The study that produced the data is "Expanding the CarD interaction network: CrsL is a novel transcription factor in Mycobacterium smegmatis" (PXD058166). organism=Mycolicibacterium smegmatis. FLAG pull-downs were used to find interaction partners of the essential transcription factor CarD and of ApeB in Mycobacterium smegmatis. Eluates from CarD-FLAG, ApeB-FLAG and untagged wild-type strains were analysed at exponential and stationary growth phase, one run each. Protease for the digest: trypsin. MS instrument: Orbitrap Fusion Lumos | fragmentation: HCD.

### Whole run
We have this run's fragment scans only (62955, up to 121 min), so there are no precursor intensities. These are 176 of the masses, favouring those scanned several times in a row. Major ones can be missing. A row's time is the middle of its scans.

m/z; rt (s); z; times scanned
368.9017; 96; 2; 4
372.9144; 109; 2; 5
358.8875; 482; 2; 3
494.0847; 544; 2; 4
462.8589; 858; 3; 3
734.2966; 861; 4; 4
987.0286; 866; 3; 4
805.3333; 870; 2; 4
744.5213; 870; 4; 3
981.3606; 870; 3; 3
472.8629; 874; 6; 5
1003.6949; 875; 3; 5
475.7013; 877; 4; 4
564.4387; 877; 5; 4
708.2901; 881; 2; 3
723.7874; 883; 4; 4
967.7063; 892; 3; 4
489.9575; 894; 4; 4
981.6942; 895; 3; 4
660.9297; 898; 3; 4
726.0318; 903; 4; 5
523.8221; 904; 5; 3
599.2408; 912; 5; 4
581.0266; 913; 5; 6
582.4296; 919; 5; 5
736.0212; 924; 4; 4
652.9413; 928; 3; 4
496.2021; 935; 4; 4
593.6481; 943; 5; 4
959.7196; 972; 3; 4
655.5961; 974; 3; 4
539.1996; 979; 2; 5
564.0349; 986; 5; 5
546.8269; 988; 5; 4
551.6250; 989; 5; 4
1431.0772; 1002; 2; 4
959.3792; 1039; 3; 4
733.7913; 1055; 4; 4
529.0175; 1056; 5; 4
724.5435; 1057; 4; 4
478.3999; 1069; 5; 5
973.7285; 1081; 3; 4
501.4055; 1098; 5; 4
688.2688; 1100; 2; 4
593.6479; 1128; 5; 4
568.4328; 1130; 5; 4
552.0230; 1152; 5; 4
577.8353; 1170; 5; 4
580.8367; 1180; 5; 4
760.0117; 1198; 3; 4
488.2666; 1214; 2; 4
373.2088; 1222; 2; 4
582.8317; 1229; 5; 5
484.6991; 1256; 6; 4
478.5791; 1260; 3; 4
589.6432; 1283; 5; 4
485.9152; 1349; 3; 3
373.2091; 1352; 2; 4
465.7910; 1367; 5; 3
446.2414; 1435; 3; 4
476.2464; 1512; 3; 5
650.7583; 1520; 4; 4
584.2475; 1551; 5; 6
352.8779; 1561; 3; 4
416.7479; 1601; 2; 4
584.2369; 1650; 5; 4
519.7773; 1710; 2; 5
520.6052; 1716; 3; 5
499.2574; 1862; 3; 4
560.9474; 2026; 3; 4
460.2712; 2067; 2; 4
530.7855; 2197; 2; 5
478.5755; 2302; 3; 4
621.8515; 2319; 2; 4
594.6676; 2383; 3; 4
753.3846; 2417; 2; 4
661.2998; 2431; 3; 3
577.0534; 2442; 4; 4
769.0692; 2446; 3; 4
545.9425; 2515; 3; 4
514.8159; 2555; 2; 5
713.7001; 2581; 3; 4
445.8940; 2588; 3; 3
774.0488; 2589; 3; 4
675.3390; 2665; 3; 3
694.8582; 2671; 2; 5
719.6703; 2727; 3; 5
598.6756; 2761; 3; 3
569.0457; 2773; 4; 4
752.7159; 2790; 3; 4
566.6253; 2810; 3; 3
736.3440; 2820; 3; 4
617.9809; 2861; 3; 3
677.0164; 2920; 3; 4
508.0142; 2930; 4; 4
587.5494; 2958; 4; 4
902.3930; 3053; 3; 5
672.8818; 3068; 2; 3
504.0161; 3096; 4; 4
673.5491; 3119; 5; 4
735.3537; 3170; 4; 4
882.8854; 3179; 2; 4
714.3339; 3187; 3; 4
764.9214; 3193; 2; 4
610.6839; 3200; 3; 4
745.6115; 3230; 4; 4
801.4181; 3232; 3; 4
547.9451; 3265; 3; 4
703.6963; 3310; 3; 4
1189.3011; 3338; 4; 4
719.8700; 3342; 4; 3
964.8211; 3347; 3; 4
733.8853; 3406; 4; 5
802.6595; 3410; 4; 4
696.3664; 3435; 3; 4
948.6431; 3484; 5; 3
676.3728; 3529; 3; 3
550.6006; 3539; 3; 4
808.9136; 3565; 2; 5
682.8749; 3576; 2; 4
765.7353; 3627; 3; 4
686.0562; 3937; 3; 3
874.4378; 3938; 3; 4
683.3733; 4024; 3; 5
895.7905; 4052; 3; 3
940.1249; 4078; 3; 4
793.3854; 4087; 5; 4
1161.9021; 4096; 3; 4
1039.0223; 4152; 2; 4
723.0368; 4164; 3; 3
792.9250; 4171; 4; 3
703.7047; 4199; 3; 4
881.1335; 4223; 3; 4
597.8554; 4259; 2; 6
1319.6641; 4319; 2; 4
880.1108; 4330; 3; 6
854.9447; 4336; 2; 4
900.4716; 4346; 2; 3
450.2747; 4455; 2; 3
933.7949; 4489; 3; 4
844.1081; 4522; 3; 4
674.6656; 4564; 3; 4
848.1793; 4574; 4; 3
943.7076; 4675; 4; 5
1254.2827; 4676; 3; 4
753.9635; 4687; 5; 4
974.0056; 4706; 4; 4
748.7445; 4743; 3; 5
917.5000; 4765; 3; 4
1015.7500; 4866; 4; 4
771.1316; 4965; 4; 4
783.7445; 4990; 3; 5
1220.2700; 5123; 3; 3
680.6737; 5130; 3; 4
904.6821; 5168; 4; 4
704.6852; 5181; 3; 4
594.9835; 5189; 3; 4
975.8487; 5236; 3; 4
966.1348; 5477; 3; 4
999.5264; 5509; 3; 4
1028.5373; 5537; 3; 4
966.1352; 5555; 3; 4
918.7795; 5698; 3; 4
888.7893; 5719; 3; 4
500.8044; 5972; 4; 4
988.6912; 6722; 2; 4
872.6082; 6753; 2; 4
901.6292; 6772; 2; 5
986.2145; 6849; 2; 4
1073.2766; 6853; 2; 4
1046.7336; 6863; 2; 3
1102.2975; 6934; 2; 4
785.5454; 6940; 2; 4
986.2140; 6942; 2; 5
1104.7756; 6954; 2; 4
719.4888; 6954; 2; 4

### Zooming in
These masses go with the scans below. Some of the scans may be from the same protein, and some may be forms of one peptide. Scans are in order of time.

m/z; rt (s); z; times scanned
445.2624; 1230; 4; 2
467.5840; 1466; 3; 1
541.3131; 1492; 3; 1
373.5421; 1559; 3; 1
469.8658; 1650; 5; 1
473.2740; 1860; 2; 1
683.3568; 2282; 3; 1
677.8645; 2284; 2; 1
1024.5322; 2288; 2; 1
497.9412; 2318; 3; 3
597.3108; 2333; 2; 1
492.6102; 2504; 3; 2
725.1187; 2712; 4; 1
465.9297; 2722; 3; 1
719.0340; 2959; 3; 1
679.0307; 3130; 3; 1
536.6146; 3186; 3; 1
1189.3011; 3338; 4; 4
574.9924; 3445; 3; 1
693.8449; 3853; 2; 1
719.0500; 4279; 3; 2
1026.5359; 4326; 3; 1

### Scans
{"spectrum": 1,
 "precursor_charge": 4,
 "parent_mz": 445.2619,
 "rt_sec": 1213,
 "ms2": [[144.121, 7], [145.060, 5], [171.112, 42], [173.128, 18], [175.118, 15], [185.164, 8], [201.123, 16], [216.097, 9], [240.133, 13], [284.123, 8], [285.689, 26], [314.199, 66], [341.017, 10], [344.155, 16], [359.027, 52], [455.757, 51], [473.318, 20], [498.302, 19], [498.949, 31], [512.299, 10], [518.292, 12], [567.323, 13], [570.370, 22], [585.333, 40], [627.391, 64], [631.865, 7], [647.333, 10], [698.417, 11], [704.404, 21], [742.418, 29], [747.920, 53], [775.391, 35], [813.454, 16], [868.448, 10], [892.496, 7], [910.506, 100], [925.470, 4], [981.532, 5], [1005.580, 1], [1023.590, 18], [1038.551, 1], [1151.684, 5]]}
Annotation: 145.060 is internal SG | 171.112 is b2 | 173.128 is internal IS-CO | 175.118 is y1 | 201.123 is internal IS | 216.097 is internal SGA | 284.123 is internal PAD | 285.689 is y5 2+ | 314.199 is y6 2+ | 344.155 is internal SGAQ | 455.757 is y9 2+ | 473.318 is y4 | 498.949 is y15 3+ | 512.299 is y10 2+ | 570.370 is y5 | 627.391 is y6 | 631.865 is y12-NH3 2+ | 704.404 is y14 2+ | 742.418 is y7 | 747.920 is y15 2+ | 813.454 is y8 | 892.496 is y9-H2O | 910.506 is y9 | 1005.580 is y10-H2O | 1023.590 is y10 | 1151.684 is y11
Best candidate: AVISGAQKLPADGPAVKR (high)
From: DNA-binding protein HupB (hup, Q9ZHC5)

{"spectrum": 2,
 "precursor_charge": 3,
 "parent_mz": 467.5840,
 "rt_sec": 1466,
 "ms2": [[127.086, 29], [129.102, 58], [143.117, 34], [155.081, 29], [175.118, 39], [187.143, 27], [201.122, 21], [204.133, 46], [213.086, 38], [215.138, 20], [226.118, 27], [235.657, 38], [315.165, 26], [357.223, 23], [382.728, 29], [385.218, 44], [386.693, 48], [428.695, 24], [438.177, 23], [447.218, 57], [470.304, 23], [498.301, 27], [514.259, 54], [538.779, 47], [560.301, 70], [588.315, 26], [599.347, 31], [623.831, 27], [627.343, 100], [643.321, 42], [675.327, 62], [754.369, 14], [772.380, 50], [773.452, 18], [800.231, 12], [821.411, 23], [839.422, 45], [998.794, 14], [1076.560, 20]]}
Annotation: 127.086 is a2 | 155.081 is b2 | 175.118 is y1 | 226.118 is b3 | 538.779 is y9 2+ | 588.315 is y10 2+ | 623.831 is y11 2+ | 773.452 is y6 | 1076.560 is y9
Best candidate: GPAVSSEDELLKR (fairly high)
From: ATPase (MSMEI_4917, I7GDF3)

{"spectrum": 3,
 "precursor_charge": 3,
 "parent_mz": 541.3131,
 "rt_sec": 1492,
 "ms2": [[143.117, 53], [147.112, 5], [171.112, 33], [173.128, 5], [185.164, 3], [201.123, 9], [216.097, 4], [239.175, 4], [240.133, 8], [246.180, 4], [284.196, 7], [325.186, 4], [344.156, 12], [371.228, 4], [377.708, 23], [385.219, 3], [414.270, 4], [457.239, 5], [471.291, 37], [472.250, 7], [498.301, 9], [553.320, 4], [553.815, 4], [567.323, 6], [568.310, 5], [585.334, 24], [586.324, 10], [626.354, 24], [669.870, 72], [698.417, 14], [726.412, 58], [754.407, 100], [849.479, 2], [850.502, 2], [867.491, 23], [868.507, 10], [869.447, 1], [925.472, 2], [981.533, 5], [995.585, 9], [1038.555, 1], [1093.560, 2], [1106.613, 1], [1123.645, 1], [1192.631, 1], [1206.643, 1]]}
Against scan 1, the neutral mass is about 156.10 Da lighter. Shared peaks include scan 1's b2. Moved by the same mass, divided by the ion's charge: scan 1's y5 to 414.270 (y4 here), y6 to 471.291 (y5 here), y7 to 586.324 (y6 here), y9 to 754.407 (y8 here), y9 2+ to 377.708 (y8 2+ here).
Annotation: 143.117 is a2 | 147.112 is y1 | 171.112 is b2 | 173.128 is internal IS-CO | 201.123 is internal IS | 216.097 is internal SGA | 246.180 is y2 | 284.196 is b3 | 325.186 is internal GPAV | 344.156 is internal SGAQ | 371.228 is b4 | 377.708 is y8 2+ | 385.219 is internal GAQK | 414.270 is y4 | 471.291 is y5 | 498.301 is y10 2+ | 553.320 is y11-H2O 2+ | 553.815 is y11-NH3 2+ | 567.323 is b12-H2O 2+ | 568.310 is y6-H2O | 586.324 is y6 | 626.354 is y13 2+ | 669.870 is y14 2+ | 726.412 is y15 2+ | 754.407 is y8 | 849.479 is y9-H2O | 867.491 is y9 | 995.585 is y10 | 1106.613 is y11-NH3 | 1123.645 is y11
Best candidate: AVISGAQKLPADGPAVK (high)
From: DNA-binding protein HupB (hup, Q9ZHC5)

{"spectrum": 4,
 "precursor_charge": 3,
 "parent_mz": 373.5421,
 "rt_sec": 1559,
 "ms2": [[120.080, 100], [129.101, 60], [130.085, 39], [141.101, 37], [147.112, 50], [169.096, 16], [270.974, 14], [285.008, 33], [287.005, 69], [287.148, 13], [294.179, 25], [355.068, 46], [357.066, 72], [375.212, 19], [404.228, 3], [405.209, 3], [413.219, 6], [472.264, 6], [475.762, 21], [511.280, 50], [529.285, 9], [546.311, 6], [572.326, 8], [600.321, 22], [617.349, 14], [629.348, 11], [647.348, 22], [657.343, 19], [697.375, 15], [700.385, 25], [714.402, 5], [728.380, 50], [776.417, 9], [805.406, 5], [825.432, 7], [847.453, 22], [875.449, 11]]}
Annotation: 120.080 is Imm-F | 129.101 is y1-H2O | 130.085 is y1-NH3 | 141.101 is a2 | 147.112 is y1 | 169.096 is b2 | 294.179 is y2 | 375.212 is internal AFR | 404.228 is y3-H2O | 405.209 is y3-NH3 | 413.219 is b8 2+ | 472.264 is b4 | 475.762 is y8 2+ | 511.280 is y9 2+ | 647.348 is y6 | 697.375 is b7 | 825.432 is b8
Best candidate: PAFRPGAQFK (high)
From: DNA-binding protein HupB (hup, Q9ZHC5)

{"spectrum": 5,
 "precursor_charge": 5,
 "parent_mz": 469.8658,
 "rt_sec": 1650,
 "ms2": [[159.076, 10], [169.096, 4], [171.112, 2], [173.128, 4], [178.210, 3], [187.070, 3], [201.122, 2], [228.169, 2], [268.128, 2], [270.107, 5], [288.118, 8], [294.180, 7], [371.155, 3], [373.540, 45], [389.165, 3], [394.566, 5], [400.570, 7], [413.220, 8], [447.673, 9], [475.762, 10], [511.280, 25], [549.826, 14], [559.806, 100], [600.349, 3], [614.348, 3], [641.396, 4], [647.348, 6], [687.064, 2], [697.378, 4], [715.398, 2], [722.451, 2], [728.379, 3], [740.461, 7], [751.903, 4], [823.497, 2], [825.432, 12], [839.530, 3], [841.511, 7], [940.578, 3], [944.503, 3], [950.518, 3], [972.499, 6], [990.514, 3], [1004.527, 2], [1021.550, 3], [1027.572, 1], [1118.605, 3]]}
Relative to scan 4, the neutral mass is about 1226.69 Da heavier. Shared peaks include that scan's y2, y6, y8 2+ and y9 2+.
Annotation: 159.076 is b2 | 169.096 is internal PA | 173.128 is internal TV-CO | 187.070 is internal GE | 201.122 is internal TV | 228.169 is internal VK | 270.107 is b3-H2O | 288.118 is b3 | 294.180 is y2 | 371.155 is b4-H2O | 373.540 is y10 3+ | 389.165 is b4 | 475.762 is y8 2+ | 511.280 is y9 2+ | 559.806 is y10 2+ | 614.348 is b12 2+ | 647.348 is y6 | 697.378 is b7-H2O | 715.398 is b7 | 751.903 is y14 2+ | 950.518 is y8 | 1004.527 is y9-NH3 | 1021.550 is y9 | 1118.605 is y10
Best candidate: TGETVKVKPTSVPAFRPGAQFK (fairly high)
From: DNA-binding protein HupB (hup, Q9ZHC5)

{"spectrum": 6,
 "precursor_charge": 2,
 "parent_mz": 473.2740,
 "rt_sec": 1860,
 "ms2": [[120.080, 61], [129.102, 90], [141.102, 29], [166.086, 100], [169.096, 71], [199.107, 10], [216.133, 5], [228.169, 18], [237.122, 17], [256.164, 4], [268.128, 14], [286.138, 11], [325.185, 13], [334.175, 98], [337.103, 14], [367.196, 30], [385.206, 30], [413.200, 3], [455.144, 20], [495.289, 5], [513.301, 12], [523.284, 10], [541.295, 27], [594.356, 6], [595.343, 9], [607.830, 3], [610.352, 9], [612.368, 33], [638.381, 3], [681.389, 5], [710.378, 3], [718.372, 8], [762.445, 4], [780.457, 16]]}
Annotation: 120.080 is Imm-F | 141.102 is internal PA-CO | 166.086 is y1 | 169.096 is internal PA | 199.107 is internal PT | 228.169 is b2 | 237.122 is y2 | 268.128 is internal PTS-H2O | 286.138 is internal PTS | 334.175 is y3 | 385.206 is internal PTSV | 495.289 is b5-H2O | 513.301 is b5 | 594.356 is b6-H2O | 595.343 is b6-NH3 | 612.368 is b6 | 718.372 is y7 | 762.445 is b8-H2O | 780.457 is b8
Best candidate: VKPTSVPAF (high)
From: DNA-binding protein HupB (hup, Q9ZHC5)

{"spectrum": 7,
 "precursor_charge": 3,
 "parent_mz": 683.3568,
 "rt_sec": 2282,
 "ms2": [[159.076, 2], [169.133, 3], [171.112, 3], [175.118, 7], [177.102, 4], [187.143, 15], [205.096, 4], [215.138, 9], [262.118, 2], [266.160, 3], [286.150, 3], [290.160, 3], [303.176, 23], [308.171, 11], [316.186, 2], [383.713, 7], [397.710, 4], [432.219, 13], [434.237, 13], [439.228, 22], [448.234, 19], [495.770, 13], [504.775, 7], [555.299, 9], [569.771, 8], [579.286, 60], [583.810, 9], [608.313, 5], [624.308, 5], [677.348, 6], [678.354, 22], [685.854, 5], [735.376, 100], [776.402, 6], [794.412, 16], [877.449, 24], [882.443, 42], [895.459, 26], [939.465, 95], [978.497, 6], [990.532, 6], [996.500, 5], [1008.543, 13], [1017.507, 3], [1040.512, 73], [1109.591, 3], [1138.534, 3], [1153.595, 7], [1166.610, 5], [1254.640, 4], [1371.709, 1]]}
Annotation: 159.076 is internal TG | 171.112 is b2 | 175.118 is y1 | 177.102 is internal GF-CO | 187.143 is internal TI-CO | 205.096 is internal GF | 215.138 is internal TI | 262.118 is internal GFG | 266.160 is internal HK | 286.150 is y2-NH3 | 290.160 is b3-H2O | 303.176 is y2 | 308.171 is b3 | 316.186 is internal TIT | 397.710 is b8 2+ | 432.219 is y3 | 439.228 is b9-H2O 2+ | 448.234 is b9 2+ | 495.770 is b10-H2O 2+ | 504.775 is b10 2+ | 555.299 is b11 2+ | 579.286 is y4 | 583.810 is b12 2+ | 608.313 is b6 | 678.354 is y5 | 685.854 is b14 2+ | 735.376 is y6 | 776.402 is b8-H2O | 794.412 is b8 | 877.449 is b9-H2O | 882.443 is y7 | 895.459 is b9 | 939.465 is y8 | 990.532 is b10-H2O | 1008.543 is b10 | 1040.512 is y9 | 1109.591 is b11 | 1153.595 is y10 | 1166.610 is b12 | 1254.640 is y11
Best candidate: AVHKGDSVTITGFGVFEQR (high)
From: DNA-binding protein HupB (hup, Q9ZHC5)

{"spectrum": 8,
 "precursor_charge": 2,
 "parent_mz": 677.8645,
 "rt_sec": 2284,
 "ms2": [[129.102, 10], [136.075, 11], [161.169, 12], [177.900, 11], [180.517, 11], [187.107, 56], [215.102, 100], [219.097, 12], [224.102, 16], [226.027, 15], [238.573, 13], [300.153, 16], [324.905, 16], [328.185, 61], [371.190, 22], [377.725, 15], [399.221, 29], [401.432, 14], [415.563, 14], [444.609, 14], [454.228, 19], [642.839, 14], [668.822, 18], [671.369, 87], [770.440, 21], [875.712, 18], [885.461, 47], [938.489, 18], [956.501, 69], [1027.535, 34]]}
Annotation: 129.102 is y1-H2O | 187.107 is a2 | 215.102 is b2 | 328.185 is b3 | 371.190 is internal IAAD | 399.221 is b4 | 454.228 is internal PADAV | 671.369 is y7 | 770.440 is y8 | 885.461 is y9 | 938.489 is y10-H2O | 956.501 is y10 | 1027.535 is y11
Best candidate: DVIAADVPADAVAK (fairly high)
From: ATPase (MSMEI_4917, I7GDF3)

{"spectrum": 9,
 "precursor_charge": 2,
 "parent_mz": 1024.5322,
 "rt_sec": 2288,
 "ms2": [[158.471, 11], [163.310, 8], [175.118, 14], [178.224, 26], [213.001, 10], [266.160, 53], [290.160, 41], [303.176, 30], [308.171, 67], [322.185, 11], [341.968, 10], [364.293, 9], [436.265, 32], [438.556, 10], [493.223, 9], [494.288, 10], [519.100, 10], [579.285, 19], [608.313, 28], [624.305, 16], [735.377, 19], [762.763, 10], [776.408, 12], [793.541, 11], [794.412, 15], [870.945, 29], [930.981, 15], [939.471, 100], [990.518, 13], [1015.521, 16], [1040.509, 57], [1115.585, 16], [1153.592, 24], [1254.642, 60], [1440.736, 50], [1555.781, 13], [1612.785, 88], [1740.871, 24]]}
The same neutral mass as scan 7, in a different charge state and at about the same time. Recurring here: scan 7's y1, y2, y4, y6, y8, y9, y10 and y11.
Annotation: 175.118 is y1 | 266.160 is internal HK | 290.160 is b3-H2O | 303.176 is y2 | 308.171 is b3 | 436.265 is b4 | 579.285 is y4 | 608.313 is b6 | 735.377 is y6 | 776.408 is b8-H2O | 794.412 is b8 | 870.945 is y16 2+ | 939.471 is y8 | 1015.521 is precursor-H2O 2+ | 1040.509 is y9 | 1153.592 is y10 | 1254.642 is y11 | 1440.736 is y13 | 1555.781 is y14 | 1612.785 is y15 | 1740.871 is y16
Best candidate: AVHKGDSVTITGFGVFEQR (high)
From: DNA-binding protein HupB (hup, Q9ZHC5)

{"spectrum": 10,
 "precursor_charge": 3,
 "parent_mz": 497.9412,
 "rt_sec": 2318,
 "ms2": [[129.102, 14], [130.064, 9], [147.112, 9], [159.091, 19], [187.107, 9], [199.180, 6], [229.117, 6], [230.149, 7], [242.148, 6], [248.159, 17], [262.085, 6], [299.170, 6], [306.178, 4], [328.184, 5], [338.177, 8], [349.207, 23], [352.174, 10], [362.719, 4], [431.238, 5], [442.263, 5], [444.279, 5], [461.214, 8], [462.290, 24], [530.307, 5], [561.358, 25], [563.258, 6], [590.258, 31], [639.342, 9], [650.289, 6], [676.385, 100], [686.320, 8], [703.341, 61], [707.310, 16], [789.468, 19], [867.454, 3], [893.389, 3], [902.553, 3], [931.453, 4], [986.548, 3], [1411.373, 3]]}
Annotation: 129.102 is y1-H2O | 147.112 is y1 | 229.117 is internal ID | 230.149 is y2-H2O | 248.159 is y2 | 262.085 is b2 | 328.184 is internal IDV | 349.207 is y3 | 352.174 is b6 2+ | 442.263 is internal KAEL | 444.279 is y4-H2O | 461.214 is b4 | 462.290 is y4 | 561.358 is y5 | 590.258 is b5 | 639.342 is b6-CH4SO | 676.385 is y6 | 686.320 is b6-NH3 | 703.341 is b6 | 789.468 is y7 | 867.454 is b8-CH4SO | 902.553 is y8 | 931.453 is b8
Best candidate: M[+15.9949]NKAELIDVLTTK (high)
From: DNA-binding protein HupB (hup, Q9ZHC5)
Probable co-eluting peptide: LQGIVSWGSGC[+57.0215]AQK/3 at m/z 497.59, with 242.148 is b2 | 299.170 is b3 | 563.258 is y5 | 650.289 is y6 | 707.310 is y7 | 893.389 is y8

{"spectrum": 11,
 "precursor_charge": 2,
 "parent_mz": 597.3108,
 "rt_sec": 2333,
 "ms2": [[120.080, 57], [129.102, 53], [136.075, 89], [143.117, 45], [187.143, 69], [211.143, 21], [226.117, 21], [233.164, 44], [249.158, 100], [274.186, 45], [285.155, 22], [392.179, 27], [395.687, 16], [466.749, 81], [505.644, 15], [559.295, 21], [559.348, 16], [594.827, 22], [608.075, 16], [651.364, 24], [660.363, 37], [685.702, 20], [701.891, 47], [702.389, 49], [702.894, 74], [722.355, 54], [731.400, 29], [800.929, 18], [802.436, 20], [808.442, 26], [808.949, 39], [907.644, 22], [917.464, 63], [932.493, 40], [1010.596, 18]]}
Annotation: 136.075 is Imm-Y | 249.158 is a2 | 274.186 is y2 | 392.179 is b3 | 660.363 is y6 | 731.400 is y7 | 802.436 is y8 | 917.464 is y9
Best candidate: YLDAAGLTDVR (high)
From: ATPase (MSMEI_4917, I7GDF3)

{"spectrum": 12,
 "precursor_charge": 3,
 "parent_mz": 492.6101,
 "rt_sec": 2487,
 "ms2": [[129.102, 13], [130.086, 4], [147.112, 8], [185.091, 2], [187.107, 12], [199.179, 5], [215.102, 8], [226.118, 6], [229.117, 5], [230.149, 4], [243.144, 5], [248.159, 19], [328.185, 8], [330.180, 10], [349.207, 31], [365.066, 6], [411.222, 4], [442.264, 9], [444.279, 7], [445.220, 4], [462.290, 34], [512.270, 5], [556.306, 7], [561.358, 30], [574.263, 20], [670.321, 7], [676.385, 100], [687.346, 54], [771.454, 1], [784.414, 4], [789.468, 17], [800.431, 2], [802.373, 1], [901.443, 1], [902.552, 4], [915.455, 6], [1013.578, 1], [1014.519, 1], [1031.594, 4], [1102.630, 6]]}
Against scan 10, this peptide measures about 15.99 Da lighter. Recurring here: scan 10's y1, y2, y3, y4, y5, y6, y7 and y8. Shifted by that mass: scan 10's b4 to 445.220, b5 to 574.263, b6 to 687.346, b8 to 915.455.
Annotation: 129.102 is y1-H2O | 130.086 is y1-NH3 | 147.112 is y1 | 187.107 is internal DV-CO | 215.102 is internal DV | 229.117 is internal ID | 230.149 is y2-H2O | 243.144 is internal NK | 248.159 is y2 | 328.185 is internal IDV | 330.180 is y6-NH3 2+ | 349.207 is y3 | 442.264 is internal KAEL | 444.279 is y4-H2O | 445.220 is b4 | 462.290 is y4 | 561.358 is y5 | 574.263 is b5 | 670.321 is b6-NH3 | 676.385 is y6 | 687.346 is b6 | 771.454 is y7-H2O | 789.468 is y7 | 800.431 is b7 | 902.552 is y8 | 915.455 is b8 | 1013.578 is y9-H2O | 1014.519 is b9 | 1031.594 is y9 | 1102.630 is y10
Best candidate: MNKAELIDVLTTK (high)
From: DNA-binding protein HupB (hup, Q9ZHC5)

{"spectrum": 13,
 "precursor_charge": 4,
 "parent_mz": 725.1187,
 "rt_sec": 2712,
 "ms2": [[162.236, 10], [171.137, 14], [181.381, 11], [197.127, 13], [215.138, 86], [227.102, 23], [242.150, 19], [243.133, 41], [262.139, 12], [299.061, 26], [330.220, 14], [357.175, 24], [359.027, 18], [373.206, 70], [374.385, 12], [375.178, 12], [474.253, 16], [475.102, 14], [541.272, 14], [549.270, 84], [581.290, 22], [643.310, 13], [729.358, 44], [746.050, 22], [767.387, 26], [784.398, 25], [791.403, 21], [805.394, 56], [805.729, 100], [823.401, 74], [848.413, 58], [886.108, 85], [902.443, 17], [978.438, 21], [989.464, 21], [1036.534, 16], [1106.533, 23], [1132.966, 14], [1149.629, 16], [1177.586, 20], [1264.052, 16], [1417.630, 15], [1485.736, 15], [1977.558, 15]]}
Annotation: no assignments
Best candidate: unidentified

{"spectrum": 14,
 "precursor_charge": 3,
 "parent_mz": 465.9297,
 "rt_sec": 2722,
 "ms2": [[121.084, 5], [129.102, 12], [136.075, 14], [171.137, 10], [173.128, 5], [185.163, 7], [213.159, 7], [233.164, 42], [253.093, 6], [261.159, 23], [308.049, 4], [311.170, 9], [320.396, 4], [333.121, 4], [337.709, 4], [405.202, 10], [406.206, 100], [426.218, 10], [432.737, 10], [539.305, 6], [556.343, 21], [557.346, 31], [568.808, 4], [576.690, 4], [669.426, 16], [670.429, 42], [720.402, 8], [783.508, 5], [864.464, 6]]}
Annotation: 426.218 is y4 | 432.737 is y8 2+ | 539.305 is y5 | 864.464 is y8
Best candidate: FTVIAPDLLGHGR (fairly high)
From: Alpha/beta hydrolase fold protein (MSMEI_2677, I7FC89)

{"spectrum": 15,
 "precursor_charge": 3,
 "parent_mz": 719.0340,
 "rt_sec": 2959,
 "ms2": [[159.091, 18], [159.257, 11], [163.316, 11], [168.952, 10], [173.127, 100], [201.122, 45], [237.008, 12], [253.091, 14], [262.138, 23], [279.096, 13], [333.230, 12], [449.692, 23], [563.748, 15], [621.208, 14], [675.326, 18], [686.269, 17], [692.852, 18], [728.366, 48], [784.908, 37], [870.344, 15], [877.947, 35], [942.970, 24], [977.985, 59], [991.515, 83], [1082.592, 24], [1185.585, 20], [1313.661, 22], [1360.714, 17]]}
Annotation: 159.091 is Imm-W | 173.127 is a2 | 201.122 is b2 | 692.852 is y13 2+ | 728.366 is y14 2+ | 784.908 is y15 2+ | 877.947 is y16 2+ | 977.985 is y18 2+ | 991.515 is y9 | 1185.585 is y11 | 1313.661 is y12
Best candidate: TVAEWLAAQGHPVEFTTAAR (fairly high)
From: glycine oxidase (thiO, I7F6N2)

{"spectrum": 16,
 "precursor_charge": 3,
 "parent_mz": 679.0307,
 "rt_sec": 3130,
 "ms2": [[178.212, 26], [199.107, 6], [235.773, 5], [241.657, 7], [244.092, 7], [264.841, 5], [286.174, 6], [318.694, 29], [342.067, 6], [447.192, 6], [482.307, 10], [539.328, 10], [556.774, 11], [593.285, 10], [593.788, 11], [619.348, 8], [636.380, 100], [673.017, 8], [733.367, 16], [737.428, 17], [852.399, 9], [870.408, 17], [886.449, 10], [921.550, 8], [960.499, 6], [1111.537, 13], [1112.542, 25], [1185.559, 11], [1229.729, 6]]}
Annotation: 199.107 is internal TP | 241.657 is y4 2+ | 244.092 is b3 | 286.174 is internal ALT | 318.694 is y6 2+ | 482.307 is y4 | 539.328 is y5 | 593.285 is b11 2+ | 593.788 is b11 2+ 13C | 619.348 is y6-NH3 | 636.380 is y6 | 737.428 is y7 | 852.399 is b8-H2O | 870.408 is b8 | 921.550 is y9 | 1185.559 is b11
Best candidate: EGGTFHQLPFALTPGPPIR (fairly high)
From: ATPase (MSMEI_4917, I7GDF3)

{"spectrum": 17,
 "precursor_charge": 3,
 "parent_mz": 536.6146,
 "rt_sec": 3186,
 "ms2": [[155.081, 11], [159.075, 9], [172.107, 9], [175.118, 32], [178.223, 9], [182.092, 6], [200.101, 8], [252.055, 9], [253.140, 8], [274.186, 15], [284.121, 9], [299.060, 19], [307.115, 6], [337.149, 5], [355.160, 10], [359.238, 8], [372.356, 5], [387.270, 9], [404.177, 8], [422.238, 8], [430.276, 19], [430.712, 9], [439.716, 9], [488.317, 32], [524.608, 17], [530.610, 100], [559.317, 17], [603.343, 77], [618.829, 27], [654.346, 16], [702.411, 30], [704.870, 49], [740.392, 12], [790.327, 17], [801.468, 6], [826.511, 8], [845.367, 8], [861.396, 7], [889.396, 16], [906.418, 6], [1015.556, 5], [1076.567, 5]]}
Annotation: 172.107 is a2 | 175.118 is y1 | 182.092 is b2-H2O | 200.101 is b2 | 274.186 is y2 | 284.121 is b3-NH3 | 355.160 is b4-NH3 | 387.270 is y3 | 488.317 is y4 | 530.610 is precursor-H2O 3+ | 603.343 is y5 | 618.829 is y11 2+ | 654.346 is y12 2+ | 702.411 is y6 | 704.870 is y13 2+ | 740.392 is y14 2+ | 790.327 is b8-NH3 | 889.396 is b9-NH3 | 906.418 is b9
Best candidate: QATAAVENVVDTIVR + a sodium ion in place of a proton (+21.982 Da) (site open) (fairly high)
From: DNA-binding protein HupB (hup, Q9ZHC5)

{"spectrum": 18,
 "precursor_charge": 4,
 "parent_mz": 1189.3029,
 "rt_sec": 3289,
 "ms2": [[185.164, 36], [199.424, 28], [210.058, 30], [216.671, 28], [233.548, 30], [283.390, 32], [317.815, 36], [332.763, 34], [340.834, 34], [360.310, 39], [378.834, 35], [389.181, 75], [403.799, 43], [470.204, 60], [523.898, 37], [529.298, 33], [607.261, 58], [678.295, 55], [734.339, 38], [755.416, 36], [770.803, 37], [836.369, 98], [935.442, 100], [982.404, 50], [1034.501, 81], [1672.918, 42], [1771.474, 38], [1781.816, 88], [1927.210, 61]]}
Annotation: no assignments
Best candidate: unidentified

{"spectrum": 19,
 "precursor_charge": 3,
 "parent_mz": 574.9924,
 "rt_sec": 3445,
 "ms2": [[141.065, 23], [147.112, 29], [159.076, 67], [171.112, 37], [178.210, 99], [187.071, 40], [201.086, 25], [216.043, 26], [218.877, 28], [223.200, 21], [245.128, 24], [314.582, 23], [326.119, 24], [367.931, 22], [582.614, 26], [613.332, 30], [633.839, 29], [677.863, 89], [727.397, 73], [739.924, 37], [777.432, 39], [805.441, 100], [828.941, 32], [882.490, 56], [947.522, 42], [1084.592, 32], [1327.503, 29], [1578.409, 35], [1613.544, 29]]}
Annotation: 171.112 is b2 | 677.863 is y12 2+ | 727.397 is y13 2+ | 805.441 is y15 2+ | 947.522 is y8 | 1084.592 is y9
Best candidate: IGVVAQAHAVVENLFR (fairly high)
From: ATPase (MSMEI_4917, I7GDF3)

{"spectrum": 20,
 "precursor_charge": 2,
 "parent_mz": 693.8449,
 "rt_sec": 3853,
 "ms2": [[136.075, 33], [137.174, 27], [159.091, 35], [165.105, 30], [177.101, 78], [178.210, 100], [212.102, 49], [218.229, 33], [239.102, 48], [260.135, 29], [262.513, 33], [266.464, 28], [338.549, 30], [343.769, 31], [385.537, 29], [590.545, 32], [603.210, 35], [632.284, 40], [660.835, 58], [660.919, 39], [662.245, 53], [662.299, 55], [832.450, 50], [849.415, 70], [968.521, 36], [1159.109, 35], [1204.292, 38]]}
Annotation: no assignments
Best candidate: unidentified

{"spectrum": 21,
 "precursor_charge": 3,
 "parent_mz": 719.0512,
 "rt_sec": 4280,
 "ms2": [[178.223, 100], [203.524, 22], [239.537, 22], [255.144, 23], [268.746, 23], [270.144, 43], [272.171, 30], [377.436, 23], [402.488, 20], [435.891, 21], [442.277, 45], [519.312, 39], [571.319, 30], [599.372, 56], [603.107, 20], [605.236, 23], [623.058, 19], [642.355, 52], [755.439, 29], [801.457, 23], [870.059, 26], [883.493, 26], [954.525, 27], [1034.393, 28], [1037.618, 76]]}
Annotation: 255.144 is y2-NH3 | 272.171 is y2 | 442.277 is y4 | 571.319 is y5 | 642.355 is y6 | 755.439 is y7 | 883.493 is y8 | 954.525 is y9
Best candidate: TTALQNSIEATAAQIAEGLPR (fairly high)
From: ATPase (MSMEI_4917, I7GDF3)

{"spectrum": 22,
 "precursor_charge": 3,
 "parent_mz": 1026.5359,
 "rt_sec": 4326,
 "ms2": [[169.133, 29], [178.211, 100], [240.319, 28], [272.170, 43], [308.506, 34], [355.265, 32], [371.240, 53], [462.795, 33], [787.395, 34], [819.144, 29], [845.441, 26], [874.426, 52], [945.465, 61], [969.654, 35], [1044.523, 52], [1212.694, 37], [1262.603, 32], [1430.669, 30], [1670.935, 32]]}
Annotation: 272.170 is y2 | 371.240 is y3 | 787.395 is y7 | 874.426 is y8 | 945.465 is y9 | 1044.523 is y10 | 1262.603 is y12
Best candidate: VGTVDKFQGQQAPVVFISMVASSVDDVPR with an M+1 precursor (fairly high)
From: ATPase (MSMEI_4917, I7GDF3)

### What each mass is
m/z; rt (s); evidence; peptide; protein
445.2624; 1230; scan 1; AVISGAQKLPADGPAVKR; hup
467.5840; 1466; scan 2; GPAVSSEDELLKR; ATPase (I7GDF3)
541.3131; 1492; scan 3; AVISGAQKLPADGPAVK; hup
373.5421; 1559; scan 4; PAFRPGAQFK; hup
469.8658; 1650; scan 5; TGETVKVKPTSVPAFRPGAQFK; hup
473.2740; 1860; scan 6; VKPTSVPAF; hup
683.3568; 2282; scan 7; AVHKGDSVTITGFGVFEQR; hup
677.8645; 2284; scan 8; DVIAADVPADAVAK; ATPase (I7GDF3)
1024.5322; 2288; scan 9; AVHKGDSVTITGFGVFEQR; hup
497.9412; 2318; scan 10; M[+15.9949]NKAELIDVLTTK; hup
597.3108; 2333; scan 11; YLDAAGLTDVR; ATPase (I7GDF3)
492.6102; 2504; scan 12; MNKAELIDVLTTK; hup
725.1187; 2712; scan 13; unassigned; -
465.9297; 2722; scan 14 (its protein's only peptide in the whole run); FTVIAPDLLGHGR; Alpha/beta hydrolase fold protein (I7FC89) (rests on one peptide)
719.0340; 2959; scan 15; TVAEWLAAQGHPVEFTTAAR; thiO
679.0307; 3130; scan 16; EGGTFHQLPFALTPGPPIR; ATPase (I7GDF3)
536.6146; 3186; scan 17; QATAAVENVVDTIVR with a sodium ion in place of a proton (+21.982 Da) (unlocalised); hup
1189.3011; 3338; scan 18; unassigned; -
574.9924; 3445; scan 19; IGVVAQAHAVVENLFR; ATPase (I7GDF3)
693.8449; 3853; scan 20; unassigned; -
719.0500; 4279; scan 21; TTALQNSIEATAAQIAEGLPR; ATPase (I7GDF3)
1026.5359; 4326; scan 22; VGTVDKFQGQQAPVVFISMVASSVDDVPR with an M+1 precursor; ATPase (I7GDF3)

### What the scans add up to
- Scans 1, 3, 4, 5, 6, 7, 9, 10, 12 and 17: 8 peptides of DNA-binding protein HupB (hup, Q9ZHC5). These scans cover residues 1-13, 20-53 and 65-104 of its 208 residues.
- Scans 2, 8, 11, 16, 19, 21 and 22: 7 peptides of ATPase (MSMEI_4917, I7GDF3). These scans cover residues 41-53, 682-721, 796-825 and 1049-1088 of its 1149 residues.